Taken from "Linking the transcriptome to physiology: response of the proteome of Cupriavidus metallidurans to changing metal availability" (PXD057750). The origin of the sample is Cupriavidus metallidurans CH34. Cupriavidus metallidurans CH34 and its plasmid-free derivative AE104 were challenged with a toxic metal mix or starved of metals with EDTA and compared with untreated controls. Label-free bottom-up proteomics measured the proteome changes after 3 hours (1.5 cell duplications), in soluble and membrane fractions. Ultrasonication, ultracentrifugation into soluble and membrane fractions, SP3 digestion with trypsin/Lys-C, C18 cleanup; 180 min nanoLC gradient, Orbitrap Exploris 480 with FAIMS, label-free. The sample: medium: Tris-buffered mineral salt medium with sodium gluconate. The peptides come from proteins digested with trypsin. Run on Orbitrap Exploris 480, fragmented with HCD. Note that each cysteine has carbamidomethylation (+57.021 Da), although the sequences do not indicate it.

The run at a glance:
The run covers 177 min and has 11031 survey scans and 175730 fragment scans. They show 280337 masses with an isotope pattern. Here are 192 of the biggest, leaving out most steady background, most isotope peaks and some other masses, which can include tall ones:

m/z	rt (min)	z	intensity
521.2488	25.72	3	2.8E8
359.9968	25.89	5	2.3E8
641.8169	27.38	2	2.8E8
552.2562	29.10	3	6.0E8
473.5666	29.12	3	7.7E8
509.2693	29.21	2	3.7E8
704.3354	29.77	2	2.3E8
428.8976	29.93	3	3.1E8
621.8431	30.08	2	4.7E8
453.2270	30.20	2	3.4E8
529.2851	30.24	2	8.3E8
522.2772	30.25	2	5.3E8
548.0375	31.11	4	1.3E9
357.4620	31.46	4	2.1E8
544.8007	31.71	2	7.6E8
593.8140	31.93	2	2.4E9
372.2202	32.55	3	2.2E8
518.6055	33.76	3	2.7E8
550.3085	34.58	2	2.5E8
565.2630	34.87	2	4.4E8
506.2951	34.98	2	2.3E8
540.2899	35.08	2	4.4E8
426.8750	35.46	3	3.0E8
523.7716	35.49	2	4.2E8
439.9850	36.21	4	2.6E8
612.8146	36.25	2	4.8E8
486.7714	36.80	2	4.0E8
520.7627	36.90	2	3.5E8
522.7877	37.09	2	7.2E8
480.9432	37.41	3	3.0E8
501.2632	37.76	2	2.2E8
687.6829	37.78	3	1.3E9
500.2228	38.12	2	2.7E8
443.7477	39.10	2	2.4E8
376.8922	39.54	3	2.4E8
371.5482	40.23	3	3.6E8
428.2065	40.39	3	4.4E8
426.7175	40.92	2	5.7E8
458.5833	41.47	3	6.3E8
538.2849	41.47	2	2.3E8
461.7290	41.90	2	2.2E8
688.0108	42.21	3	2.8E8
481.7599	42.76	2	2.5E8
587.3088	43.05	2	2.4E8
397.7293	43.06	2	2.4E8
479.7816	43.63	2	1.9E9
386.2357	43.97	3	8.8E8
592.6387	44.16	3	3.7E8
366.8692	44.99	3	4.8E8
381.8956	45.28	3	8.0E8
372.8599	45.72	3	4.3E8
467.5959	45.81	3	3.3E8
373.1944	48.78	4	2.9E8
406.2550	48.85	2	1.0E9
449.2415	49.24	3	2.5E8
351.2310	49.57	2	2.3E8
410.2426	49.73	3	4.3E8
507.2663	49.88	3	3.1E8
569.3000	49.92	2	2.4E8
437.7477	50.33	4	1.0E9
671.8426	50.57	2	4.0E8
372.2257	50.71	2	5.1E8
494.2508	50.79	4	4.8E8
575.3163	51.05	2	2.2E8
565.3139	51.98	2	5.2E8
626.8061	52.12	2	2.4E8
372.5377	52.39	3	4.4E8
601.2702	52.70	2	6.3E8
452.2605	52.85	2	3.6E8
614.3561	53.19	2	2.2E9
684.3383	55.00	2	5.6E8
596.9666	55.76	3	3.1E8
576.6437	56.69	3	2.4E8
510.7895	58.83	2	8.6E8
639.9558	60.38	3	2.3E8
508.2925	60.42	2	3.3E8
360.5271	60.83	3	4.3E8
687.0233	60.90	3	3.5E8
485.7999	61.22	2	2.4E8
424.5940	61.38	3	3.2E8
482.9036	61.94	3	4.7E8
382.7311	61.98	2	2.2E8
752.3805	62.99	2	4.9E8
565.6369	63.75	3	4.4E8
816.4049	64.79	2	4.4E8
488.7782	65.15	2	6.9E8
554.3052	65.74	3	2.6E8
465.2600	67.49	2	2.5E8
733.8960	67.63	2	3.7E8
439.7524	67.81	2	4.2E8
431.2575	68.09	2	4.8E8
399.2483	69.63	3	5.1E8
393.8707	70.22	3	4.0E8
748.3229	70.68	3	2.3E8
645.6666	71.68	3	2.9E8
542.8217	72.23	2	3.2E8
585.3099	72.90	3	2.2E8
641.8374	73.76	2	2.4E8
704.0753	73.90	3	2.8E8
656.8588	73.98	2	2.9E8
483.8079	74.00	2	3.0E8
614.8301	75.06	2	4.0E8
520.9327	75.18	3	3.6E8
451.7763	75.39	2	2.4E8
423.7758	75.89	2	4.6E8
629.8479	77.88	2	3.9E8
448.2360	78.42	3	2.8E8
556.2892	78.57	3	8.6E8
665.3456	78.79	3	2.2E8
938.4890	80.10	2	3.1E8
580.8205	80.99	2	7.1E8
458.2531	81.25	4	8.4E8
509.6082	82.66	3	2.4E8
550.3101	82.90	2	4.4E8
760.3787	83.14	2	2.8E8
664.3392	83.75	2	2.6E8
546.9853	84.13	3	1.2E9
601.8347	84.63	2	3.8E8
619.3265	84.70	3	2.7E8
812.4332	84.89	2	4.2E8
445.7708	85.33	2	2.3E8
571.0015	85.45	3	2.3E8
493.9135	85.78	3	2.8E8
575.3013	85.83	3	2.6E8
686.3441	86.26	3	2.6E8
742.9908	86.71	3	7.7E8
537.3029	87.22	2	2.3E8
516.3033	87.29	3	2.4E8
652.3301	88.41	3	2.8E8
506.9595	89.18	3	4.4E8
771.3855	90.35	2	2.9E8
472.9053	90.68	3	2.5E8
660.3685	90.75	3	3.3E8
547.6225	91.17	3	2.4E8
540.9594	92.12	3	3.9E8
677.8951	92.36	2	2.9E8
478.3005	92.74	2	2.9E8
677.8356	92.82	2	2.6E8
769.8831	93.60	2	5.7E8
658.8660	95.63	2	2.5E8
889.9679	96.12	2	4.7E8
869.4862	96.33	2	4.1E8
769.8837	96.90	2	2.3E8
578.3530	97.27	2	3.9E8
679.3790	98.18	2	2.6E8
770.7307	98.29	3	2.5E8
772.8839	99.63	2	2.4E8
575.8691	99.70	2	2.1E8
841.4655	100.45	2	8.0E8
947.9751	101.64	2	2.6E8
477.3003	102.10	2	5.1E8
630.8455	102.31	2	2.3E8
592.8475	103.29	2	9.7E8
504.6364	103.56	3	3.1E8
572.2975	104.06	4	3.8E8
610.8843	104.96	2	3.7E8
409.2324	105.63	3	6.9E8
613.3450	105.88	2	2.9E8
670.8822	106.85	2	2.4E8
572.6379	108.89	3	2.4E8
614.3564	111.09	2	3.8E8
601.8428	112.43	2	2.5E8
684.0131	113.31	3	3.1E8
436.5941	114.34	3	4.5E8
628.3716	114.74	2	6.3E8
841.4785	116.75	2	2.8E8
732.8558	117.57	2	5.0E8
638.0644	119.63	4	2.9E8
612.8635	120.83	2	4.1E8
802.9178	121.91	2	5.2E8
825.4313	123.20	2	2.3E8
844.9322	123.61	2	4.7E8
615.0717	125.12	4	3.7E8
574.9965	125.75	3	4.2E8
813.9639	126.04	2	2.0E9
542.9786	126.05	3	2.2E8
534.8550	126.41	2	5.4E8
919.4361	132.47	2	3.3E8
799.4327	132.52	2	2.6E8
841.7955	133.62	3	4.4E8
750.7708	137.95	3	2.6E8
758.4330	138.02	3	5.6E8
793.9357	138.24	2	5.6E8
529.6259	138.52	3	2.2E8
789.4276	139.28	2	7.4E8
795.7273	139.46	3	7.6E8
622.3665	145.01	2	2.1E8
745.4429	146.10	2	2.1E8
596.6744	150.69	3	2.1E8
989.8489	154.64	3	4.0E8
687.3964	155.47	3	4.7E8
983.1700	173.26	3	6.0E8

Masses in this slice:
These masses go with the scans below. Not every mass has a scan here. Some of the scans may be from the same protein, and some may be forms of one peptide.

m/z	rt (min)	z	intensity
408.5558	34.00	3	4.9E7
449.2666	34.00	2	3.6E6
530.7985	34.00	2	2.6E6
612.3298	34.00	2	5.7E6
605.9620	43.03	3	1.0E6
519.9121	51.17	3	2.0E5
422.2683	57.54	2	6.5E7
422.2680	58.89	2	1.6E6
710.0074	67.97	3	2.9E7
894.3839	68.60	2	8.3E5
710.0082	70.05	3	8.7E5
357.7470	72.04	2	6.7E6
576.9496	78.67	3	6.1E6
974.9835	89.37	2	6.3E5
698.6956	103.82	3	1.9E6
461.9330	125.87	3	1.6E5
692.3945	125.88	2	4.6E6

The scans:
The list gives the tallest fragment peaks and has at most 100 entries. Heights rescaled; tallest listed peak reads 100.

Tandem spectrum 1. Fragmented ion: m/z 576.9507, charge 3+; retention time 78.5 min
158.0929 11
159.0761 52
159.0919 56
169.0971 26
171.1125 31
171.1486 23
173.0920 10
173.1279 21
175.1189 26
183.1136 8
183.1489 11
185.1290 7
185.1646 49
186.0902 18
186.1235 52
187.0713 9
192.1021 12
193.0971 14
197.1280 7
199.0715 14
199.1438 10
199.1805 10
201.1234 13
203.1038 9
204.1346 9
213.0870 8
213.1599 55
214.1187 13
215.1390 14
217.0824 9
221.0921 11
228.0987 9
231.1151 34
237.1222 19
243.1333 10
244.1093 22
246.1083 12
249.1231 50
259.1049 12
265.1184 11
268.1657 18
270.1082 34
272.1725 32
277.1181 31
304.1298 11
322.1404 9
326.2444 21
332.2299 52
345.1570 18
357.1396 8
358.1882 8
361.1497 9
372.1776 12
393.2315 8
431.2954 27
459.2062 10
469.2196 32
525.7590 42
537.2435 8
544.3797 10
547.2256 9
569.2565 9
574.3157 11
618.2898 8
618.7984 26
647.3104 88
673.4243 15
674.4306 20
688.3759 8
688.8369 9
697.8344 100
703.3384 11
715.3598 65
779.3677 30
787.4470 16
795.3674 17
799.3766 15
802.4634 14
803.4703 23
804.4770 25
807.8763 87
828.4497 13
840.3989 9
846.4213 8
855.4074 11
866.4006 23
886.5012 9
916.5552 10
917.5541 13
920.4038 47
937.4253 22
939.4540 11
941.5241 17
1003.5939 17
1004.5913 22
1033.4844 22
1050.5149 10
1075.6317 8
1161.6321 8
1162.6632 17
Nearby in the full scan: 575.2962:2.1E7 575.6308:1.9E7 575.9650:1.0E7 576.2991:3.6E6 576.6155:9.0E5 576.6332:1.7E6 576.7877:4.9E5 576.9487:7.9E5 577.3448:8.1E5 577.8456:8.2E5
Assigned peaks: none
Candidates: no peptide assigned

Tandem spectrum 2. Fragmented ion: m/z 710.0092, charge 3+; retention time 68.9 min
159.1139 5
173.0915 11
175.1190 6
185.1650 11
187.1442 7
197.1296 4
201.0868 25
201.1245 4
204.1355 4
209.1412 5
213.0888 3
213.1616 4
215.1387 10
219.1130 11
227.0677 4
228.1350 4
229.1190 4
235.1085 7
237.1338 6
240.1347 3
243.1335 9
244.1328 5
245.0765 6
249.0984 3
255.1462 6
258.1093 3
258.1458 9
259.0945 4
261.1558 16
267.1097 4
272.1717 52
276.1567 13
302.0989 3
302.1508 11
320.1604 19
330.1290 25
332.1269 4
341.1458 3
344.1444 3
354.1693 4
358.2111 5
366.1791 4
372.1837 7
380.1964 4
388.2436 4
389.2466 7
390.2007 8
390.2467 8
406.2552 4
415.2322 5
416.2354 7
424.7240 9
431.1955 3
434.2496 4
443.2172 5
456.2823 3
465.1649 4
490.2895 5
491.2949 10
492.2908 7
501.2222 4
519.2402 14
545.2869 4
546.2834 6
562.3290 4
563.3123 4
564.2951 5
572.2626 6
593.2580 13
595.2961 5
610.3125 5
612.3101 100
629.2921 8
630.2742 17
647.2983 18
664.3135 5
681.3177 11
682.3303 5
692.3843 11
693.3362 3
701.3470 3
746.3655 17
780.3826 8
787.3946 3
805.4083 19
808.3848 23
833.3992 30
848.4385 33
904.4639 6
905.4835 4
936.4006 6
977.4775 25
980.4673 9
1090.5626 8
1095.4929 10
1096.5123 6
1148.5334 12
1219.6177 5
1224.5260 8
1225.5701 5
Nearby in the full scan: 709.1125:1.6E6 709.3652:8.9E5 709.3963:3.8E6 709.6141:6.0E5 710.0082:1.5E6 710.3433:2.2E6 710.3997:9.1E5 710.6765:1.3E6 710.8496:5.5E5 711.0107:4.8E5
Assigned peaks: 204.1355 = y2+, 261.1558 = y3+, 390.2007 = y4+, 519.2402 = y5+, 647.2983 = y6+, 746.3655 = y7+, 833.3992 = y8+, 980.4673 = y9+, 1095.4929 = y10+, 1224.5260 = y11+, 213.1616 = b2+, 456.2823 = b4+, 805.4083 = b7+, 904.4639 = b8+, 1148.5334 = b10+, 244.1328 = y3-NH3+, 372.1837 = y4-H2O+, 501.2222 = y5-H2O+, 629.2921 = y6-H2O+, 630.2742 = y6-NH3+, 787.3946 = b7-H2O+, 185.1650 = a2+, 302.0989 = int(DEG), 320.1604 = int(GYV), 344.1444 = int(VED), 465.1649 = int(DEGY)
Candidates:
  VLKDEGYVEDFSVQEEGGK: 99%

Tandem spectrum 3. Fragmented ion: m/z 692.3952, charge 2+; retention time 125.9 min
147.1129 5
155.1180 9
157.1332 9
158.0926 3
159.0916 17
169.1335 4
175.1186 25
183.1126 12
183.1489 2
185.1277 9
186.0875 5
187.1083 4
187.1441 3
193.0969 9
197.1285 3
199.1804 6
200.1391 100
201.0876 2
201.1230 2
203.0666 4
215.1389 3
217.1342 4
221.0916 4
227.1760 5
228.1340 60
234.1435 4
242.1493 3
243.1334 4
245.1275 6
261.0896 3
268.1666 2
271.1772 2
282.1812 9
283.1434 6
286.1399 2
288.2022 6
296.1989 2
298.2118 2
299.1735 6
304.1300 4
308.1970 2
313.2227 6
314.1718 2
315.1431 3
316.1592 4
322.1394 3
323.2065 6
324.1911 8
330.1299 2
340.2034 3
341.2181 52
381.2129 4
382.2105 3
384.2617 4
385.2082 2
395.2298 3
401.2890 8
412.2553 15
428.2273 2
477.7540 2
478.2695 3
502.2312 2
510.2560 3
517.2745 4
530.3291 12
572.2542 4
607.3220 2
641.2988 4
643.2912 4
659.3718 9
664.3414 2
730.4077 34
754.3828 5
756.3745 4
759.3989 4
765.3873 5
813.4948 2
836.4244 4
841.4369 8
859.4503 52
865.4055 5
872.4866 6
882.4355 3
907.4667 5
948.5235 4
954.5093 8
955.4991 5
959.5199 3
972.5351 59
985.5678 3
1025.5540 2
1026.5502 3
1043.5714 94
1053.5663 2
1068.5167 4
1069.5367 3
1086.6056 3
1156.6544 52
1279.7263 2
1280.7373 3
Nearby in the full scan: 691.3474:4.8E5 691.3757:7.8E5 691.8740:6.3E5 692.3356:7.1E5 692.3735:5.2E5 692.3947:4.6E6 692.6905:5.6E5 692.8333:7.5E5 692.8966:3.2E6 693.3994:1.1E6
Assigned peaks: 175.1186 = y1+, 288.2022 = y2+, 401.2890 = y3+, 530.3291 = y4+, 659.3718 = y5+, 730.4077 = y6+, 859.4503 = y7+, 972.5351 = y8+, 1043.5714 = y9+, 1156.6544 = y10+, 228.1340 = b2+, 341.2181 = b3+, 412.2553 = b4+, 158.0926 = y1-NH3+, 271.1772 = y2-NH3+, 384.2617 = y3-NH3+, 841.4369 = y7-H2O+, 1025.5540 = y9-H2O+, 1026.5502 = y9-NH3+, 323.2065 = b3-H2O+, 324.1911 = b3-NH3+, 395.2298 = b4-NH3+, 200.1391 = a2+, 313.2227 = a3+, 157.1332 = int(LA-CO), 185.1277 = int(LA), 199.1804 = int(LL-CO), 201.0876 = int(EA), 215.1389 = int(IE-CO), 227.1760 = int(LL), 243.1334 = int(IE), 298.2118 = int(LLA), 314.1718 = int(AIE), 330.1299 = int(EAE), 385.2082 = int(AIEA)
Candidates:
  NLLAIEAEELIR: 99%
Likely also present: LNATILEILNDR, charge 2, m/z 692.89; its peaks: 299.1735 = b3+, 517.2745 = y4+, 759.3989 = y6+, 872.4866 = y7+, 985.5678 = y8+

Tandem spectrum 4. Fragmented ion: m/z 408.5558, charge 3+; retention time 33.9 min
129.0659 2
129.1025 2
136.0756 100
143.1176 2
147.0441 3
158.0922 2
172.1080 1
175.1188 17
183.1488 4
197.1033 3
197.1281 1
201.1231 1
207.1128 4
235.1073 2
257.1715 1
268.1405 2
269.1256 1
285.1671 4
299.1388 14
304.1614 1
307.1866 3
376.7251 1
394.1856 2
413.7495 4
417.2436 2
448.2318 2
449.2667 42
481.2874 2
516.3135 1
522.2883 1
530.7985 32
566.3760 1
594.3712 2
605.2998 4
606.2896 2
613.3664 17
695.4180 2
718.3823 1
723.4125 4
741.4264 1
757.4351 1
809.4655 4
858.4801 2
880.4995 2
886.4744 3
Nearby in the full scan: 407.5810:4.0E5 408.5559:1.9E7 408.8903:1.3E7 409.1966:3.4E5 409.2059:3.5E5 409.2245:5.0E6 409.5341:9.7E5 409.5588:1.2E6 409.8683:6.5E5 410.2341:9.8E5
Assigned peaks: 175.1188 = y1+, 304.1614 = y2+, 417.2436 = y3+, 516.3135 = y4+, 613.3664 = y5+, 307.1866 = y5++, 413.7495 = y7++, 449.2667 = y8++, 530.7985 = y9++, 158.0922 = y1-NH3+, 376.7251 = y6-NH3++, 809.4655 = y7-NH3+, 880.4995 = y8-NH3+, 522.2883 = y9-NH3++, 299.1388 = a2+, 129.0659 = int(AG), 197.1281 = int(PV), 207.1128 = int(YA-CO), 235.1073 = int(YA), 285.1671 = int(AGR), 448.2318 = int(YAGR), 136.0756 = imm(Y)
Candidates:
  YYAGRPVIER: 99%

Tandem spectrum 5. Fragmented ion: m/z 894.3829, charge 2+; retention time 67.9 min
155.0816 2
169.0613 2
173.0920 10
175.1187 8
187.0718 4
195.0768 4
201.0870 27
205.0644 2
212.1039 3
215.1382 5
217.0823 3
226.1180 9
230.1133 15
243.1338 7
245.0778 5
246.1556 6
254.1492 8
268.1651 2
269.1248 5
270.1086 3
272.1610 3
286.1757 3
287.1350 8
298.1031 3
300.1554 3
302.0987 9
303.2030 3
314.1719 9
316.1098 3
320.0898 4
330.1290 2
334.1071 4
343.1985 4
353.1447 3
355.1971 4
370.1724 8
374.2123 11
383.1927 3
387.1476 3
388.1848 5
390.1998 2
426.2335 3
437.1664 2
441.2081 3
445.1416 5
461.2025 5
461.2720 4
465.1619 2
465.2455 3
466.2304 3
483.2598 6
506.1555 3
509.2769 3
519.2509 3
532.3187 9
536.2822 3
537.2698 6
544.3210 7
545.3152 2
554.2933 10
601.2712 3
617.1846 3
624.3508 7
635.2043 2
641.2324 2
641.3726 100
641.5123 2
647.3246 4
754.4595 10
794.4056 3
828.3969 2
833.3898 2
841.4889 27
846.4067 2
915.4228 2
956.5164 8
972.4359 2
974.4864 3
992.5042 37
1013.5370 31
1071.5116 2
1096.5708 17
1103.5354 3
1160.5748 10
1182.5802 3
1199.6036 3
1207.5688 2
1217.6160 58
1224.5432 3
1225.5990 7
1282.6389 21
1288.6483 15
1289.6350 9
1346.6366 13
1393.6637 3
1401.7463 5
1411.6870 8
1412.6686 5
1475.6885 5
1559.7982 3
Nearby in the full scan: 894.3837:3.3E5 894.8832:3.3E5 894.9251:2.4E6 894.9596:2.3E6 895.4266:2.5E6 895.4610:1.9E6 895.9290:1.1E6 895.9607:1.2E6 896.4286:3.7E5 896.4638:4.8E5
Relative to scan 2, the neutral mass is about 340.25 Da lighter. The peaks in common include that scan's y4+, y5+, y8+ and y11+. Shifted by that mass: that scan's b7+ to 465.1619 (b4+ here).
Assigned peaks: 390.1998 = y4+, 519.2509 = y5+, 833.3898 = y8+, 1224.5432 = y11+, 245.0778 = b2+, 302.0987 = b3+, 465.1619 = b4+, 217.0823 = a2+, 437.1664 = a4+
Candidates:
  DEGYVEDFSVQEEGGK: 90%
Likely also present: AEIEGEM(+15.99)GDSLPGLQAR, charge 2, m/z 894.92; its peaks: 175.1187 = y1+, 201.0870 = b2+, 246.1556 = y2+, 314.1719 = b3+, 544.3210 = y5+, 641.3726 = y6+, 754.4595 = y7+, 841.4889 = y8+, 956.5164 = y9+, 1013.5370 = y10+, 1160.5748 = y11+, 1346.6366 = y13+, 1475.6885 = y14+

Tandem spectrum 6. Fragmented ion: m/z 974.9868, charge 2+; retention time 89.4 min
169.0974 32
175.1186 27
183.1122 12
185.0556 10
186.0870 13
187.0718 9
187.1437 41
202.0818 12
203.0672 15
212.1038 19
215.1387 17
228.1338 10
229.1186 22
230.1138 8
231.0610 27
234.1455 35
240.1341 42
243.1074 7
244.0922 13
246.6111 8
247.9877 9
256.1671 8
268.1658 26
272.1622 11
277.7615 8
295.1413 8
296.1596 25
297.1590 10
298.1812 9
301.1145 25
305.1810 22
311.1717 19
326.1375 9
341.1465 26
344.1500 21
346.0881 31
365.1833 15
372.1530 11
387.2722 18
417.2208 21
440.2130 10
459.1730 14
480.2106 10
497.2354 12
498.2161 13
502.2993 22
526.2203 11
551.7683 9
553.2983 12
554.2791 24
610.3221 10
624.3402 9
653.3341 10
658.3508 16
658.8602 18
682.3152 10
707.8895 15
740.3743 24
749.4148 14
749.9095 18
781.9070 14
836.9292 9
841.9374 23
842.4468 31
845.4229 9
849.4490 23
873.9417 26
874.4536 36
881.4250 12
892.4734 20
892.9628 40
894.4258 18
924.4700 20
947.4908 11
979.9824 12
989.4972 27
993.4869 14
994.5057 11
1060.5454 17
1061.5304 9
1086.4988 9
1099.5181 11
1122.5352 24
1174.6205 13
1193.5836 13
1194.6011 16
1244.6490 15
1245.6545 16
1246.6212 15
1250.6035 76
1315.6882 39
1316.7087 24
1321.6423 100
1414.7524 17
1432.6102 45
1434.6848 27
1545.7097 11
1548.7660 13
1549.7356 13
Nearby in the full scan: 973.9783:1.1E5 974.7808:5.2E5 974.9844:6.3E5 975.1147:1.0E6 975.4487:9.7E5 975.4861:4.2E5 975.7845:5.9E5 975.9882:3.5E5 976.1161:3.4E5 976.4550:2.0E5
Assigned peaks: 175.1186 = y1+, 387.2722 = y3+, 502.2993 = y4+, 894.4258 = y7+, 993.4869 = y8+, 1122.5352 = y9+, 1193.5836 = y10+, 1250.6035 = y11+, 1321.6423 = y12+, 1548.7660 = y14+, 924.4700 = y17++, 215.1387 = b2+, 272.1622 = b3+, 497.2354 = b5-H2O+, 498.2161 = b5-NH3+, 610.3221 = b6-H2O+, 187.1437 = a2+, 301.1145 = int(GEN)
Candidates:
  TLGENIAGAEVYNDDVIR: 99%

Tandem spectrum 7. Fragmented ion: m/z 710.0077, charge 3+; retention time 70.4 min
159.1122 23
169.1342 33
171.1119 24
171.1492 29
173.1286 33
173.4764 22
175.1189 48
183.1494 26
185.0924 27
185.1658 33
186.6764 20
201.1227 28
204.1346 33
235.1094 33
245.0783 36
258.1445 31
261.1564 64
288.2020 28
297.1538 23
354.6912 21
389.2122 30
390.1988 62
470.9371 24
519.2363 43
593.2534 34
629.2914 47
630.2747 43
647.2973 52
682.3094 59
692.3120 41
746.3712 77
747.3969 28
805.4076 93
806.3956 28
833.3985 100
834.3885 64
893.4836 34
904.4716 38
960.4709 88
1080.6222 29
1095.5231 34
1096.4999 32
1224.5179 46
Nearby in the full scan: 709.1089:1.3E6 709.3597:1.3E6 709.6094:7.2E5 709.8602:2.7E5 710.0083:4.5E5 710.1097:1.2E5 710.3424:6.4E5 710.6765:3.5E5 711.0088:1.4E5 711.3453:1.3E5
Same precursor as scan 2, but 2 min later. The peaks in common include scan 2's y2+, y3+, y4+, y5+, y6+, y7+, y8+ and y11+.
Assigned peaks: 204.1346 = y2+, 261.1564 = y3+, 390.1988 = y4+, 519.2363 = y5+, 647.2973 = y6+, 746.3712 = y7+, 833.3985 = y8+, 1224.5179 = y11+, 805.4076 = b7+, 904.4716 = b8+, 629.2914 = y6-H2O+, 630.2747 = y6-NH3+, 185.1658 = a2+, 235.1094 = int(FS), 245.0783 = int(DE)
Candidates:
  VLKDEGYVEDFSVQEEGGK: 99%

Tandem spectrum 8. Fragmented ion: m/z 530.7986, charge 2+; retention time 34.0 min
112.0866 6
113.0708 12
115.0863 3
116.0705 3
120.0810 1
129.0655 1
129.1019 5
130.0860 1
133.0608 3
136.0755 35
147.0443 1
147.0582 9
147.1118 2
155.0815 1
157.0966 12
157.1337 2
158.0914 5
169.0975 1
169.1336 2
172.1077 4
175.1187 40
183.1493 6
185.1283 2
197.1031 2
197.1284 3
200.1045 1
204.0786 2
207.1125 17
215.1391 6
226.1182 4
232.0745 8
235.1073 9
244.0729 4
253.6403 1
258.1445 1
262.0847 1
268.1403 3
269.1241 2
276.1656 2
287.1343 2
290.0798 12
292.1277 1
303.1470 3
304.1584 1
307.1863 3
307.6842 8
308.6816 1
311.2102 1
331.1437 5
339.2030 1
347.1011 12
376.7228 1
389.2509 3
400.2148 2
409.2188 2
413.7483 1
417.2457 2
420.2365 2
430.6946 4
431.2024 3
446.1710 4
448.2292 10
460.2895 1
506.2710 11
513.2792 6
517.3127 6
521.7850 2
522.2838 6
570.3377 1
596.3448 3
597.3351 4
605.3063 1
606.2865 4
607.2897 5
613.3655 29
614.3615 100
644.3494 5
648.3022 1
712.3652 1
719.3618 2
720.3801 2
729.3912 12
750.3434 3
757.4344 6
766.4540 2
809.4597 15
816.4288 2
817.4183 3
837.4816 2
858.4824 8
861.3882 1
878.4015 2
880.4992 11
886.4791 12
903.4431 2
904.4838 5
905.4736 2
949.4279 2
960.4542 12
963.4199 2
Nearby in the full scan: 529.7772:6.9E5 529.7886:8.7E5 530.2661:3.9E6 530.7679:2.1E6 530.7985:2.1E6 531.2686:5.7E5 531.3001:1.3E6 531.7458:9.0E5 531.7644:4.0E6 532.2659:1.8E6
Compared with scan 4, the neutral mass is about 163.06 Da lighter. The two peak together, so the shorter may have broken off the longer in the ion source. The peaks in common include scan 4's y1+, y2+, y3+, y5+, y5++ and y7++.
Assigned peaks: 175.1187 = y1+, 304.1584 = y2+, 417.2457 = y3+, 613.3655 = y5+, 307.1863 = y5++, 413.7483 = y7++, 235.1073 = b2+, 292.1277 = b3+, 448.2292 = b4+, 644.3494 = b6+, 757.4344 = b7+, 886.4791 = b8+, 158.0914 = y1-NH3+, 287.1343 = y2-NH3+, 400.2148 = y3-NH3+, 596.3448 = y5-NH3+, 376.7228 = y6-NH3++, 809.4597 = y7-NH3+, 880.4992 = y8-NH3+, 431.2024 = b4-NH3+, 207.1125 = a2+, 420.2365 = a4+, 858.4824 = a8+, 522.2838 = prec-NH3++, 112.0866 = imm(R-NH3), 136.0755 = imm(Y)
Candidates:
  YAGRPVIER: 99%

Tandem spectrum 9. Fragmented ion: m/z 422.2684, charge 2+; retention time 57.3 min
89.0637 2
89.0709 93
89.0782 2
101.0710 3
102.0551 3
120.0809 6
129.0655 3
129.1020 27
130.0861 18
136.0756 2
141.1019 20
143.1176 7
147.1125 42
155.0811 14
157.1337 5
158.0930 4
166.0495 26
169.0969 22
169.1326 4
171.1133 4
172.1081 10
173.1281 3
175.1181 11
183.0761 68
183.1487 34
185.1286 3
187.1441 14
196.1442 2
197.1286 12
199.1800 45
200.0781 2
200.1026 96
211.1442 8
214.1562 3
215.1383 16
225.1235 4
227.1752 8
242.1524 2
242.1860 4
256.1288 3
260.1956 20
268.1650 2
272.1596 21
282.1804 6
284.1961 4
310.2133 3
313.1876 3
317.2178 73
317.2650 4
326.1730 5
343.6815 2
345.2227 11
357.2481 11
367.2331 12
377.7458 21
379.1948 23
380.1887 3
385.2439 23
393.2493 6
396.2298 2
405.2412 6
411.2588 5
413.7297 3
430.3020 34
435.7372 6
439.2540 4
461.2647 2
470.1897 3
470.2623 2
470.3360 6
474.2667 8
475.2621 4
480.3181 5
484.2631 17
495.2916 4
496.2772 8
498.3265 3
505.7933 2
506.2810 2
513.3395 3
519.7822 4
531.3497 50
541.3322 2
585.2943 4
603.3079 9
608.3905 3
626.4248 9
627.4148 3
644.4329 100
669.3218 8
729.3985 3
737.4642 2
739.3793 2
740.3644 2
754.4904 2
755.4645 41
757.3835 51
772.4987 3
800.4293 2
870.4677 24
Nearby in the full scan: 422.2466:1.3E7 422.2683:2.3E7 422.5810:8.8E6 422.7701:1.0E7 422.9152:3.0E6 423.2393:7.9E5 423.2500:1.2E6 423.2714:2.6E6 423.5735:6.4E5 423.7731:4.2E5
Assigned peaks: 147.1125 = y1+, 260.1956 = y2+, 317.2178 = y3+, 430.3020 = y4+, 531.3497 = y5+, 644.4329 = y6+, 772.4987 = y7+, 200.1026 = b2+, 313.1876 = b3+, 129.1020 = y1-H2O+, 130.0861 = y1-NH3+, 242.1860 = y2-H2O+, 513.3395 = y5-H2O+, 626.4248 = y6-H2O+, 755.4645 = y7-NH3+, 377.7458 = y7-H2O++, 183.0761 = b2-NH3+, 172.1081 = a2+, 143.1176 = int(IG-CO), 171.1133 = int(IG), 187.1441 = int(LT-CO), 197.1286 = int(LT-H2O), 215.1383 = int(LT), 272.1596 = int(TIG), 284.1961 = int(IGL), 385.2439 = int(LTIG), 101.0710 = imm(Q)
Candidates:
  AQLTIGLK: 99%

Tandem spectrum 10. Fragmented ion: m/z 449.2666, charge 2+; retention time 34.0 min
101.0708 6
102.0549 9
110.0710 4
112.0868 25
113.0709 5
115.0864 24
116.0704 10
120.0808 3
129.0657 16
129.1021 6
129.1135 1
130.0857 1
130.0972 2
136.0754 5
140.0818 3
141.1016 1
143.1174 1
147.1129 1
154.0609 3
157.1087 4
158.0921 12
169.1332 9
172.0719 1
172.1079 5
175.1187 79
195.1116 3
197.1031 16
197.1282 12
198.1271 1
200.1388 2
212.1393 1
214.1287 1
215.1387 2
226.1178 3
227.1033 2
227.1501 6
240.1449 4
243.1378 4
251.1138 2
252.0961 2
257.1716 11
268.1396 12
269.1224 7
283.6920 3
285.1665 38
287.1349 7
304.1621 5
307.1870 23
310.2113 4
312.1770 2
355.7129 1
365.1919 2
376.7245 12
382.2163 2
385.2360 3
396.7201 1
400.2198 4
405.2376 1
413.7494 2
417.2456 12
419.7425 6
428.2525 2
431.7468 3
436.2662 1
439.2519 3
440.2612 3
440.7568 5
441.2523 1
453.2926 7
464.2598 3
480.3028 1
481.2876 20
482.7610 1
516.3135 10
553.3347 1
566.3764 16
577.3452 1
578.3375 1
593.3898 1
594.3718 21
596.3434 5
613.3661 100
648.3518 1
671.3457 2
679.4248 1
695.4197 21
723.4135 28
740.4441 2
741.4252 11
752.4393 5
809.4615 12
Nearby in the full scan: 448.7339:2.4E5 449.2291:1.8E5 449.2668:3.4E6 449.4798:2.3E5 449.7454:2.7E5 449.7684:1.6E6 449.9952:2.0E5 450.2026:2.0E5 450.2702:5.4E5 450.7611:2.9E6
Against scan 8, this peptide measures about 163.06 Da lighter. The two peak together, so the shorter may have broken off the longer in the ion source. Shared peaks include that scan's y1+, y2+, y3+, y5+, y5++ and y7++. Shifted by that mass: scan 8's b3+ to 129.0657 (b2+ here), b4+ to 285.1665 (b3+ here), b6+ to 481.2876 (b5+ here), b7+ to 594.3718 (b6+ here), b8+ to 723.4135 (b7+ here).
Assigned peaks: 175.1187 = y1+, 304.1621 = y2+, 417.2456 = y3+, 516.3135 = y4+, 613.3661 = y5+, 307.1870 = y5++, 385.2360 = y6++, 413.7494 = y7++, 129.0657 = b2+, 285.1665 = b3+, 382.2163 = b4+, 481.2876 = b5+, 594.3718 = b6+, 723.4135 = b7+, 157.1087 = y1-H2O+, 158.0921 = y1-NH3+, 287.1349 = y2-NH3+, 400.2198 = y3-NH3+, 596.3434 = y5-NH3+, 752.4393 = y6-NH3+, 376.7245 = y6-NH3++, 809.4615 = y7-NH3+, 405.2376 = y7-NH3++, 268.1396 = b3-NH3+, 365.1919 = b4-NH3+, 464.2598 = b5-NH3+, 577.3452 = b6-NH3+, 101.0708 = a2+, 257.1716 = a3+, 453.2926 = a5+, 566.3764 = a6+, 695.4197 = a7+, 440.2612 = prec-H2O++, 440.7568 = prec-NH3++, 169.1332 = int(PV-CO), 197.1282 = int(PV), 214.1287 = int(GR), 310.2113 = int(PVI), 439.2519 = int(PVIE), 102.0549 = imm(E), 112.0868 = imm(R-NH3), 129.1135 = imm(R)
Candidates:
  AGRPVIER: 99%

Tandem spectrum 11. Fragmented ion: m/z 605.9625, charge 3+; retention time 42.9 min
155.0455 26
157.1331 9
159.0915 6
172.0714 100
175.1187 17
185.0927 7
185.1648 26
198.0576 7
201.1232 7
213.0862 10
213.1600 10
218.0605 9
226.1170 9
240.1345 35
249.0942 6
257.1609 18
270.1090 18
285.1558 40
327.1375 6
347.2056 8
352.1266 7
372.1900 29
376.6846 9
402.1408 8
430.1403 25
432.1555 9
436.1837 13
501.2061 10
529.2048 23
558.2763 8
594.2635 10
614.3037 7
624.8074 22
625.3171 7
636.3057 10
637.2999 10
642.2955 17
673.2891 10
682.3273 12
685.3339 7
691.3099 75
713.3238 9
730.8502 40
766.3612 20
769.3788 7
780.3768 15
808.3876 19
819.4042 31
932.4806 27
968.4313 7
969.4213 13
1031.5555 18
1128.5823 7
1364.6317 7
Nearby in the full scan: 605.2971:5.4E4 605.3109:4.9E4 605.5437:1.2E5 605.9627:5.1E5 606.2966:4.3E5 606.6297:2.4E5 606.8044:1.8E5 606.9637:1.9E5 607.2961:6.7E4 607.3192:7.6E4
Assigned peaks: 436.1837 = y3+, 594.2635 = y5+, 691.3099 = y6+, 819.4042 = y7+, 932.4806 = y8+, 1031.5555 = y9+, 624.8074 = y11++, 682.3273 = y12++, 730.8502 = y13++, 766.3612 = y14++, 172.0714 = b2+, 285.1558 = b3+, 673.2891 = y6-H2O+, 155.0455 = b2-NH3+, 257.1609 = a3+, 185.0927 = int(PS), 185.1648 = int(VI-CO), 213.0862 = int(PD), 213.1600 = int(VI), 218.0605 = int(GC), 270.1090 = int(PDG), 430.1403 = int(PDGC), 432.1555 = int(DGCV), 529.2048 = int(PDGCV), 642.2955 = int(PDGCVI)
Candidates:
  GNIAPDGCVIKPSACEK: 99%

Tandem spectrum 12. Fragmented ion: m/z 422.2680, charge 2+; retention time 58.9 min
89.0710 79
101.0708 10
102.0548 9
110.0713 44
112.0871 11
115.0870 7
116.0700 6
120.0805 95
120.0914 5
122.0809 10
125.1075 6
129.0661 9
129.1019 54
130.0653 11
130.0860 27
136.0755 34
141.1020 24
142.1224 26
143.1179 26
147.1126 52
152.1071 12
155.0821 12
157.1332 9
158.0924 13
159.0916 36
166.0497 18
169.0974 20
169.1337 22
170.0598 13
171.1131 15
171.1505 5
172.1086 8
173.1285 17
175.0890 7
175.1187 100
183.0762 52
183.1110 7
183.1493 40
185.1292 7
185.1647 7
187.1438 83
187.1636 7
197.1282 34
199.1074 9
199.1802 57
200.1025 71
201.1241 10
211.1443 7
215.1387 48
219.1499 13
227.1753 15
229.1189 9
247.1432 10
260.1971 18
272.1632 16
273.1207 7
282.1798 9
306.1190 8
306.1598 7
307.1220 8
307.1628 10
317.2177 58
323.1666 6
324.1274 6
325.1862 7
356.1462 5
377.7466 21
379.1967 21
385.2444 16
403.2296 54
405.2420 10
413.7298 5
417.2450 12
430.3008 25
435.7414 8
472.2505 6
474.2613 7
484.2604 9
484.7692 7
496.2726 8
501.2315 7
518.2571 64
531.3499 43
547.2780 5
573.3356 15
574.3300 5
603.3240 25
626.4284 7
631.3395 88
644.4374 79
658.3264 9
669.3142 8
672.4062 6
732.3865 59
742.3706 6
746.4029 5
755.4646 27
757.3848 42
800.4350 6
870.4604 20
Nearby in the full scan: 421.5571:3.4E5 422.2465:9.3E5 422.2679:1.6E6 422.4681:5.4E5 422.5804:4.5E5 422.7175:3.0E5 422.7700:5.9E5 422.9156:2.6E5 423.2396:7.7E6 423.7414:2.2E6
Same precursor as scan 9, but 2 min later. Shared peaks include scan 9's b2+, y1+, y2+, y3+, y4+, y5+ and y6+.
Assigned peaks: 147.1126 = y1+, 260.1971 = y2+, 317.2177 = y3+, 430.3008 = y4+, 531.3499 = y5+, 644.4374 = y6+, 200.1025 = b2+, 129.1019 = y1-H2O+, 130.0860 = y1-NH3+, 626.4284 = y6-H2O+, 755.4646 = y7-NH3+, 377.7466 = y7-H2O++, 183.0762 = b2-NH3+, 172.1086 = a2+, 385.2444 = int(LTIG), 101.0708 = imm(Q)
Candidates:
  AQLTIGLK: 99%
Likely also present: LTIDLDR, charge 2, m/z 423.24; its peaks: 175.1187 = y1+, 215.1387 = b2+, 403.2296 = y3+, 518.2571 = y4+, 631.3395 = y5+, 732.3865 = y6+

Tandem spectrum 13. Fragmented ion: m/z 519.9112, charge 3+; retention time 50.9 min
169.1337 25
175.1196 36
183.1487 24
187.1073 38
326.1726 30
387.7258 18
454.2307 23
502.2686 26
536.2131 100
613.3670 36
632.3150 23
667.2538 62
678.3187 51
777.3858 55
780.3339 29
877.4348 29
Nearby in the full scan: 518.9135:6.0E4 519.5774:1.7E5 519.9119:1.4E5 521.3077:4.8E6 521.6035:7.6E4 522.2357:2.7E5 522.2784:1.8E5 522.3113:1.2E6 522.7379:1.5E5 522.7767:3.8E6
Assigned peaks: 536.2131 = y5+, 667.2538 = y6+, 780.3339 = y7+, 678.3187 = b7+, 777.3858 = b8+, 326.1726 = int(PID), 454.2307 = int(PIDGA)
Candidates:
  SHPIDGAVLMGGCDK at M+1: 90%

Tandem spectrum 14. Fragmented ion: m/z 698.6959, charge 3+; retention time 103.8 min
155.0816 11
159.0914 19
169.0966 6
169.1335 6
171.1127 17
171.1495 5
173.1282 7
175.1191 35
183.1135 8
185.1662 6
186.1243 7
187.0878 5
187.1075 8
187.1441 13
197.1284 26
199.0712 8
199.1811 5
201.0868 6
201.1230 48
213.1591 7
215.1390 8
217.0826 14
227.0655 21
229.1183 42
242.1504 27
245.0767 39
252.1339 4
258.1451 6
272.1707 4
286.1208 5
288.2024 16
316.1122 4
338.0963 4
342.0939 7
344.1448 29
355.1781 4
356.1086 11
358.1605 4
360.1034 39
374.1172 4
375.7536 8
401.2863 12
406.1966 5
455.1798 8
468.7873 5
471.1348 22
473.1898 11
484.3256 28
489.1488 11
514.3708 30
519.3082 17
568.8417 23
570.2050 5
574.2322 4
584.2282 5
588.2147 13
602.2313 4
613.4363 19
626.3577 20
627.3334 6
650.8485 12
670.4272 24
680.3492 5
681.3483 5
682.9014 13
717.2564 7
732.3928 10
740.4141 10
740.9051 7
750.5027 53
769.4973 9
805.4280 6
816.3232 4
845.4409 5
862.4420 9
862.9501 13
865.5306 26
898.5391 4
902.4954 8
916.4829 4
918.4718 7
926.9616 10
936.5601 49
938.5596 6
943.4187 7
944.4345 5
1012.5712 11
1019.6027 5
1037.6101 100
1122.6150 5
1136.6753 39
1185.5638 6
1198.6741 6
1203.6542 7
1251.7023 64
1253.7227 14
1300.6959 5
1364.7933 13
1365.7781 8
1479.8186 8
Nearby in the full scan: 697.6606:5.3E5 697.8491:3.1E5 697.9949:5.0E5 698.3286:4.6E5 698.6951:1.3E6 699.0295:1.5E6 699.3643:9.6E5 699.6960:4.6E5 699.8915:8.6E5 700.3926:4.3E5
Assigned peaks: 175.1191 = y1+, 288.2024 = y2+, 401.2863 = y3+, 514.3708 = y4+, 613.4363 = y5+, 750.5027 = y6+, 375.7536 = y6++, 865.5306 = y7+, 936.5601 = y8+, 468.7873 = y8++, 1037.6101 = y9+, 519.3082 = y9++, 1136.6753 = y10+, 568.8417 = y10++, 1251.7023 = y11+, 626.3577 = y11++, 1364.7933 = y12+, 682.9014 = y12++, 1479.8186 = y13+, 740.4141 = y13++, 862.4420 = y15++, 926.9616 = y16++, 242.1504 = b3+, 1019.6027 = y9-H2O+, 171.1127 = int(AV), 173.1282 = int(VT-CO), 183.1135 = int(VT-H2O), 185.1662 = int(VL-CO), 201.1230 = int(VT), 213.1591 = int(VL), 217.0826 = int(ED-CO), 227.0655 = int(ED-H2O), 229.1183 = int(VE), 245.0767 = int(ED), 342.0939 = int(DED-H2O), 344.1448 = int(VED), 356.1086 = int(EDE-H2O), 358.1605 = int(EDL), 360.1034 = int(DED), 374.1172 = int(EDE), 473.1898 = int(VEDE), 489.1488 = int(EDED), 862.9501 = y15++ isotope
Candidates:
  AAVEDEDLDVTADHVLILR: 99%

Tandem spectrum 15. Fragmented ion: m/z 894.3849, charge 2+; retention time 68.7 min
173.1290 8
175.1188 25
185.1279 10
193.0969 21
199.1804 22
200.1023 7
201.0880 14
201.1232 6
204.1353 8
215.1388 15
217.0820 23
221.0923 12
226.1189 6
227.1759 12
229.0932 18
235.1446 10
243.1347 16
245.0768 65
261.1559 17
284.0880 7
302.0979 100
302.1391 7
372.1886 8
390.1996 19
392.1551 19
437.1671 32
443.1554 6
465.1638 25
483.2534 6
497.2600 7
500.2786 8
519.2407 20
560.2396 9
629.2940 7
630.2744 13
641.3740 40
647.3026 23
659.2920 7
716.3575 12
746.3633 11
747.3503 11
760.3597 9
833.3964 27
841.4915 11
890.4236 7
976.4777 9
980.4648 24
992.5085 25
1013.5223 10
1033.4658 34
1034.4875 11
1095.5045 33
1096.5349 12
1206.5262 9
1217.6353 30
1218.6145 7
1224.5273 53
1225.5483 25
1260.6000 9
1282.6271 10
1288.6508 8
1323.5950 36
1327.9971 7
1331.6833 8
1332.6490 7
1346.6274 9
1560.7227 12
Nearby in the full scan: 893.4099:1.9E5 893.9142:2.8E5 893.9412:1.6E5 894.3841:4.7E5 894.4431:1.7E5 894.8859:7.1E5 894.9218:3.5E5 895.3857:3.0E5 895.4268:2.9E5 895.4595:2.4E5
The same precursor as scan 5. Recurring here: that scan's b2+, b3+, b4+, y4+, y5+, y8+ and y11+.
Assigned peaks: 204.1353 = y2+, 261.1559 = y3+, 390.1996 = y4+, 519.2407 = y5+, 647.3026 = y6+, 746.3633 = y7+, 833.3964 = y8+, 980.4648 = y9+, 1095.5045 = y10+, 1224.5273 = y11+, 1323.5950 = y12+, 245.0768 = b2+, 302.0979 = b3+, 465.1638 = b4+, 372.1886 = y4-H2O+, 629.2940 = y6-H2O+, 630.2744 = y6-NH3+, 1206.5262 = y11-H2O+, 284.0880 = b3-H2O+, 217.0820 = a2+, 437.1671 = a4+, 193.0969 = int(GY-CO), 221.0923 = int(GY)
Candidates:
  DEGYVEDFSVQEEGGK: 99%

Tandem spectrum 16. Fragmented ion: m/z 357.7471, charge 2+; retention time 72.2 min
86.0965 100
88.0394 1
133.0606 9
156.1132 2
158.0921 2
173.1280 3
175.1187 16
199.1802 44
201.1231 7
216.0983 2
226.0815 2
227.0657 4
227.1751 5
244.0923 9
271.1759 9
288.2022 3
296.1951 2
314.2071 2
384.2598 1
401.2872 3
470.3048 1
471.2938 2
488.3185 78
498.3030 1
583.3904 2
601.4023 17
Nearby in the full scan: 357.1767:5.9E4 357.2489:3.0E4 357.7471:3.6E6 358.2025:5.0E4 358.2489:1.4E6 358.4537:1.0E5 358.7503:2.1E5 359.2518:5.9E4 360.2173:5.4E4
Assigned peaks: 601.4023 = y6+, 384.2598 = b4+, 201.1231 = y2-NH3+, 314.2071 = y3-NH3+, 296.1951 = b3-NH3+, 271.1759 = int(KAA), 86.0965 = imm(L/I)
Candidates:
  LKAAIAK: 30%
  another sequence or form: 70%

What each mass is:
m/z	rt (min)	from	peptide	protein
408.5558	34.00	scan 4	YYAGRPVIER	rpsH
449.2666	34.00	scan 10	AGRPVIER	rpsH
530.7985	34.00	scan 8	YAGRPVIER	rpsH
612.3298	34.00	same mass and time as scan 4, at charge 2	YYAGRPVIER	rpsH
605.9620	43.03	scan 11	GNIAPDGCVIKPSACEK	Dihydroxy-acid dehydratase (Q1LCJ6)
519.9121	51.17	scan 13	SHPIDGAVLMGGCDK at M+1	Dihydroxy-acid dehydratase (Q1LCJ6)
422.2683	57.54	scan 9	AQLTIGLK	rpsH
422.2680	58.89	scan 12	AQLTIGLK	rpsH
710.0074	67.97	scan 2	VLKDEGYVEDFSVQEEGGK	rpsH
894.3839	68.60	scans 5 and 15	DEGYVEDFSVQEEGGK	rpsH
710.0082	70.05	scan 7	VLKDEGYVEDFSVQEEGGK	rpsH
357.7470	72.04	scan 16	LKAAIAK (only a guess)	rpsH, if the peptide is right
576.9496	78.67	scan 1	unassigned	-
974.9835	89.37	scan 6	TLGENIAGAEVYNDDVIR	Dihydroxy-acid dehydratase (Q1LCJ6)
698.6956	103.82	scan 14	AAVEDEDLDVTADHVLILR	Dihydroxy-acid dehydratase (Q1LCJ6)
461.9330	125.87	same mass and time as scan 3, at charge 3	NLLAIEAEELIR	Dihydroxy-acid dehydratase (Q1LCJ6)
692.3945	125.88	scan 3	NLLAIEAEELIR	Dihydroxy-acid dehydratase (Q1LCJ6)

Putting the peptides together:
- Scans 2, 4, 5, 7, 8, 9, 10, 12 and 15: 6 peptides of Small ribosomal subunit protein uS8 (rpsH, Q1LI51). These scans cover residues 39-75 of its 131 residues. Scan 16 may belong here too.
- Scans 3, 6, 11, 13 and 14: 5 peptides of Dihydroxy-acid dehydratase (Rmet_5271, Q1LCJ6). These scans cover residues 118-144, 367-384, 401-417 and 437-455 of its 594 residues.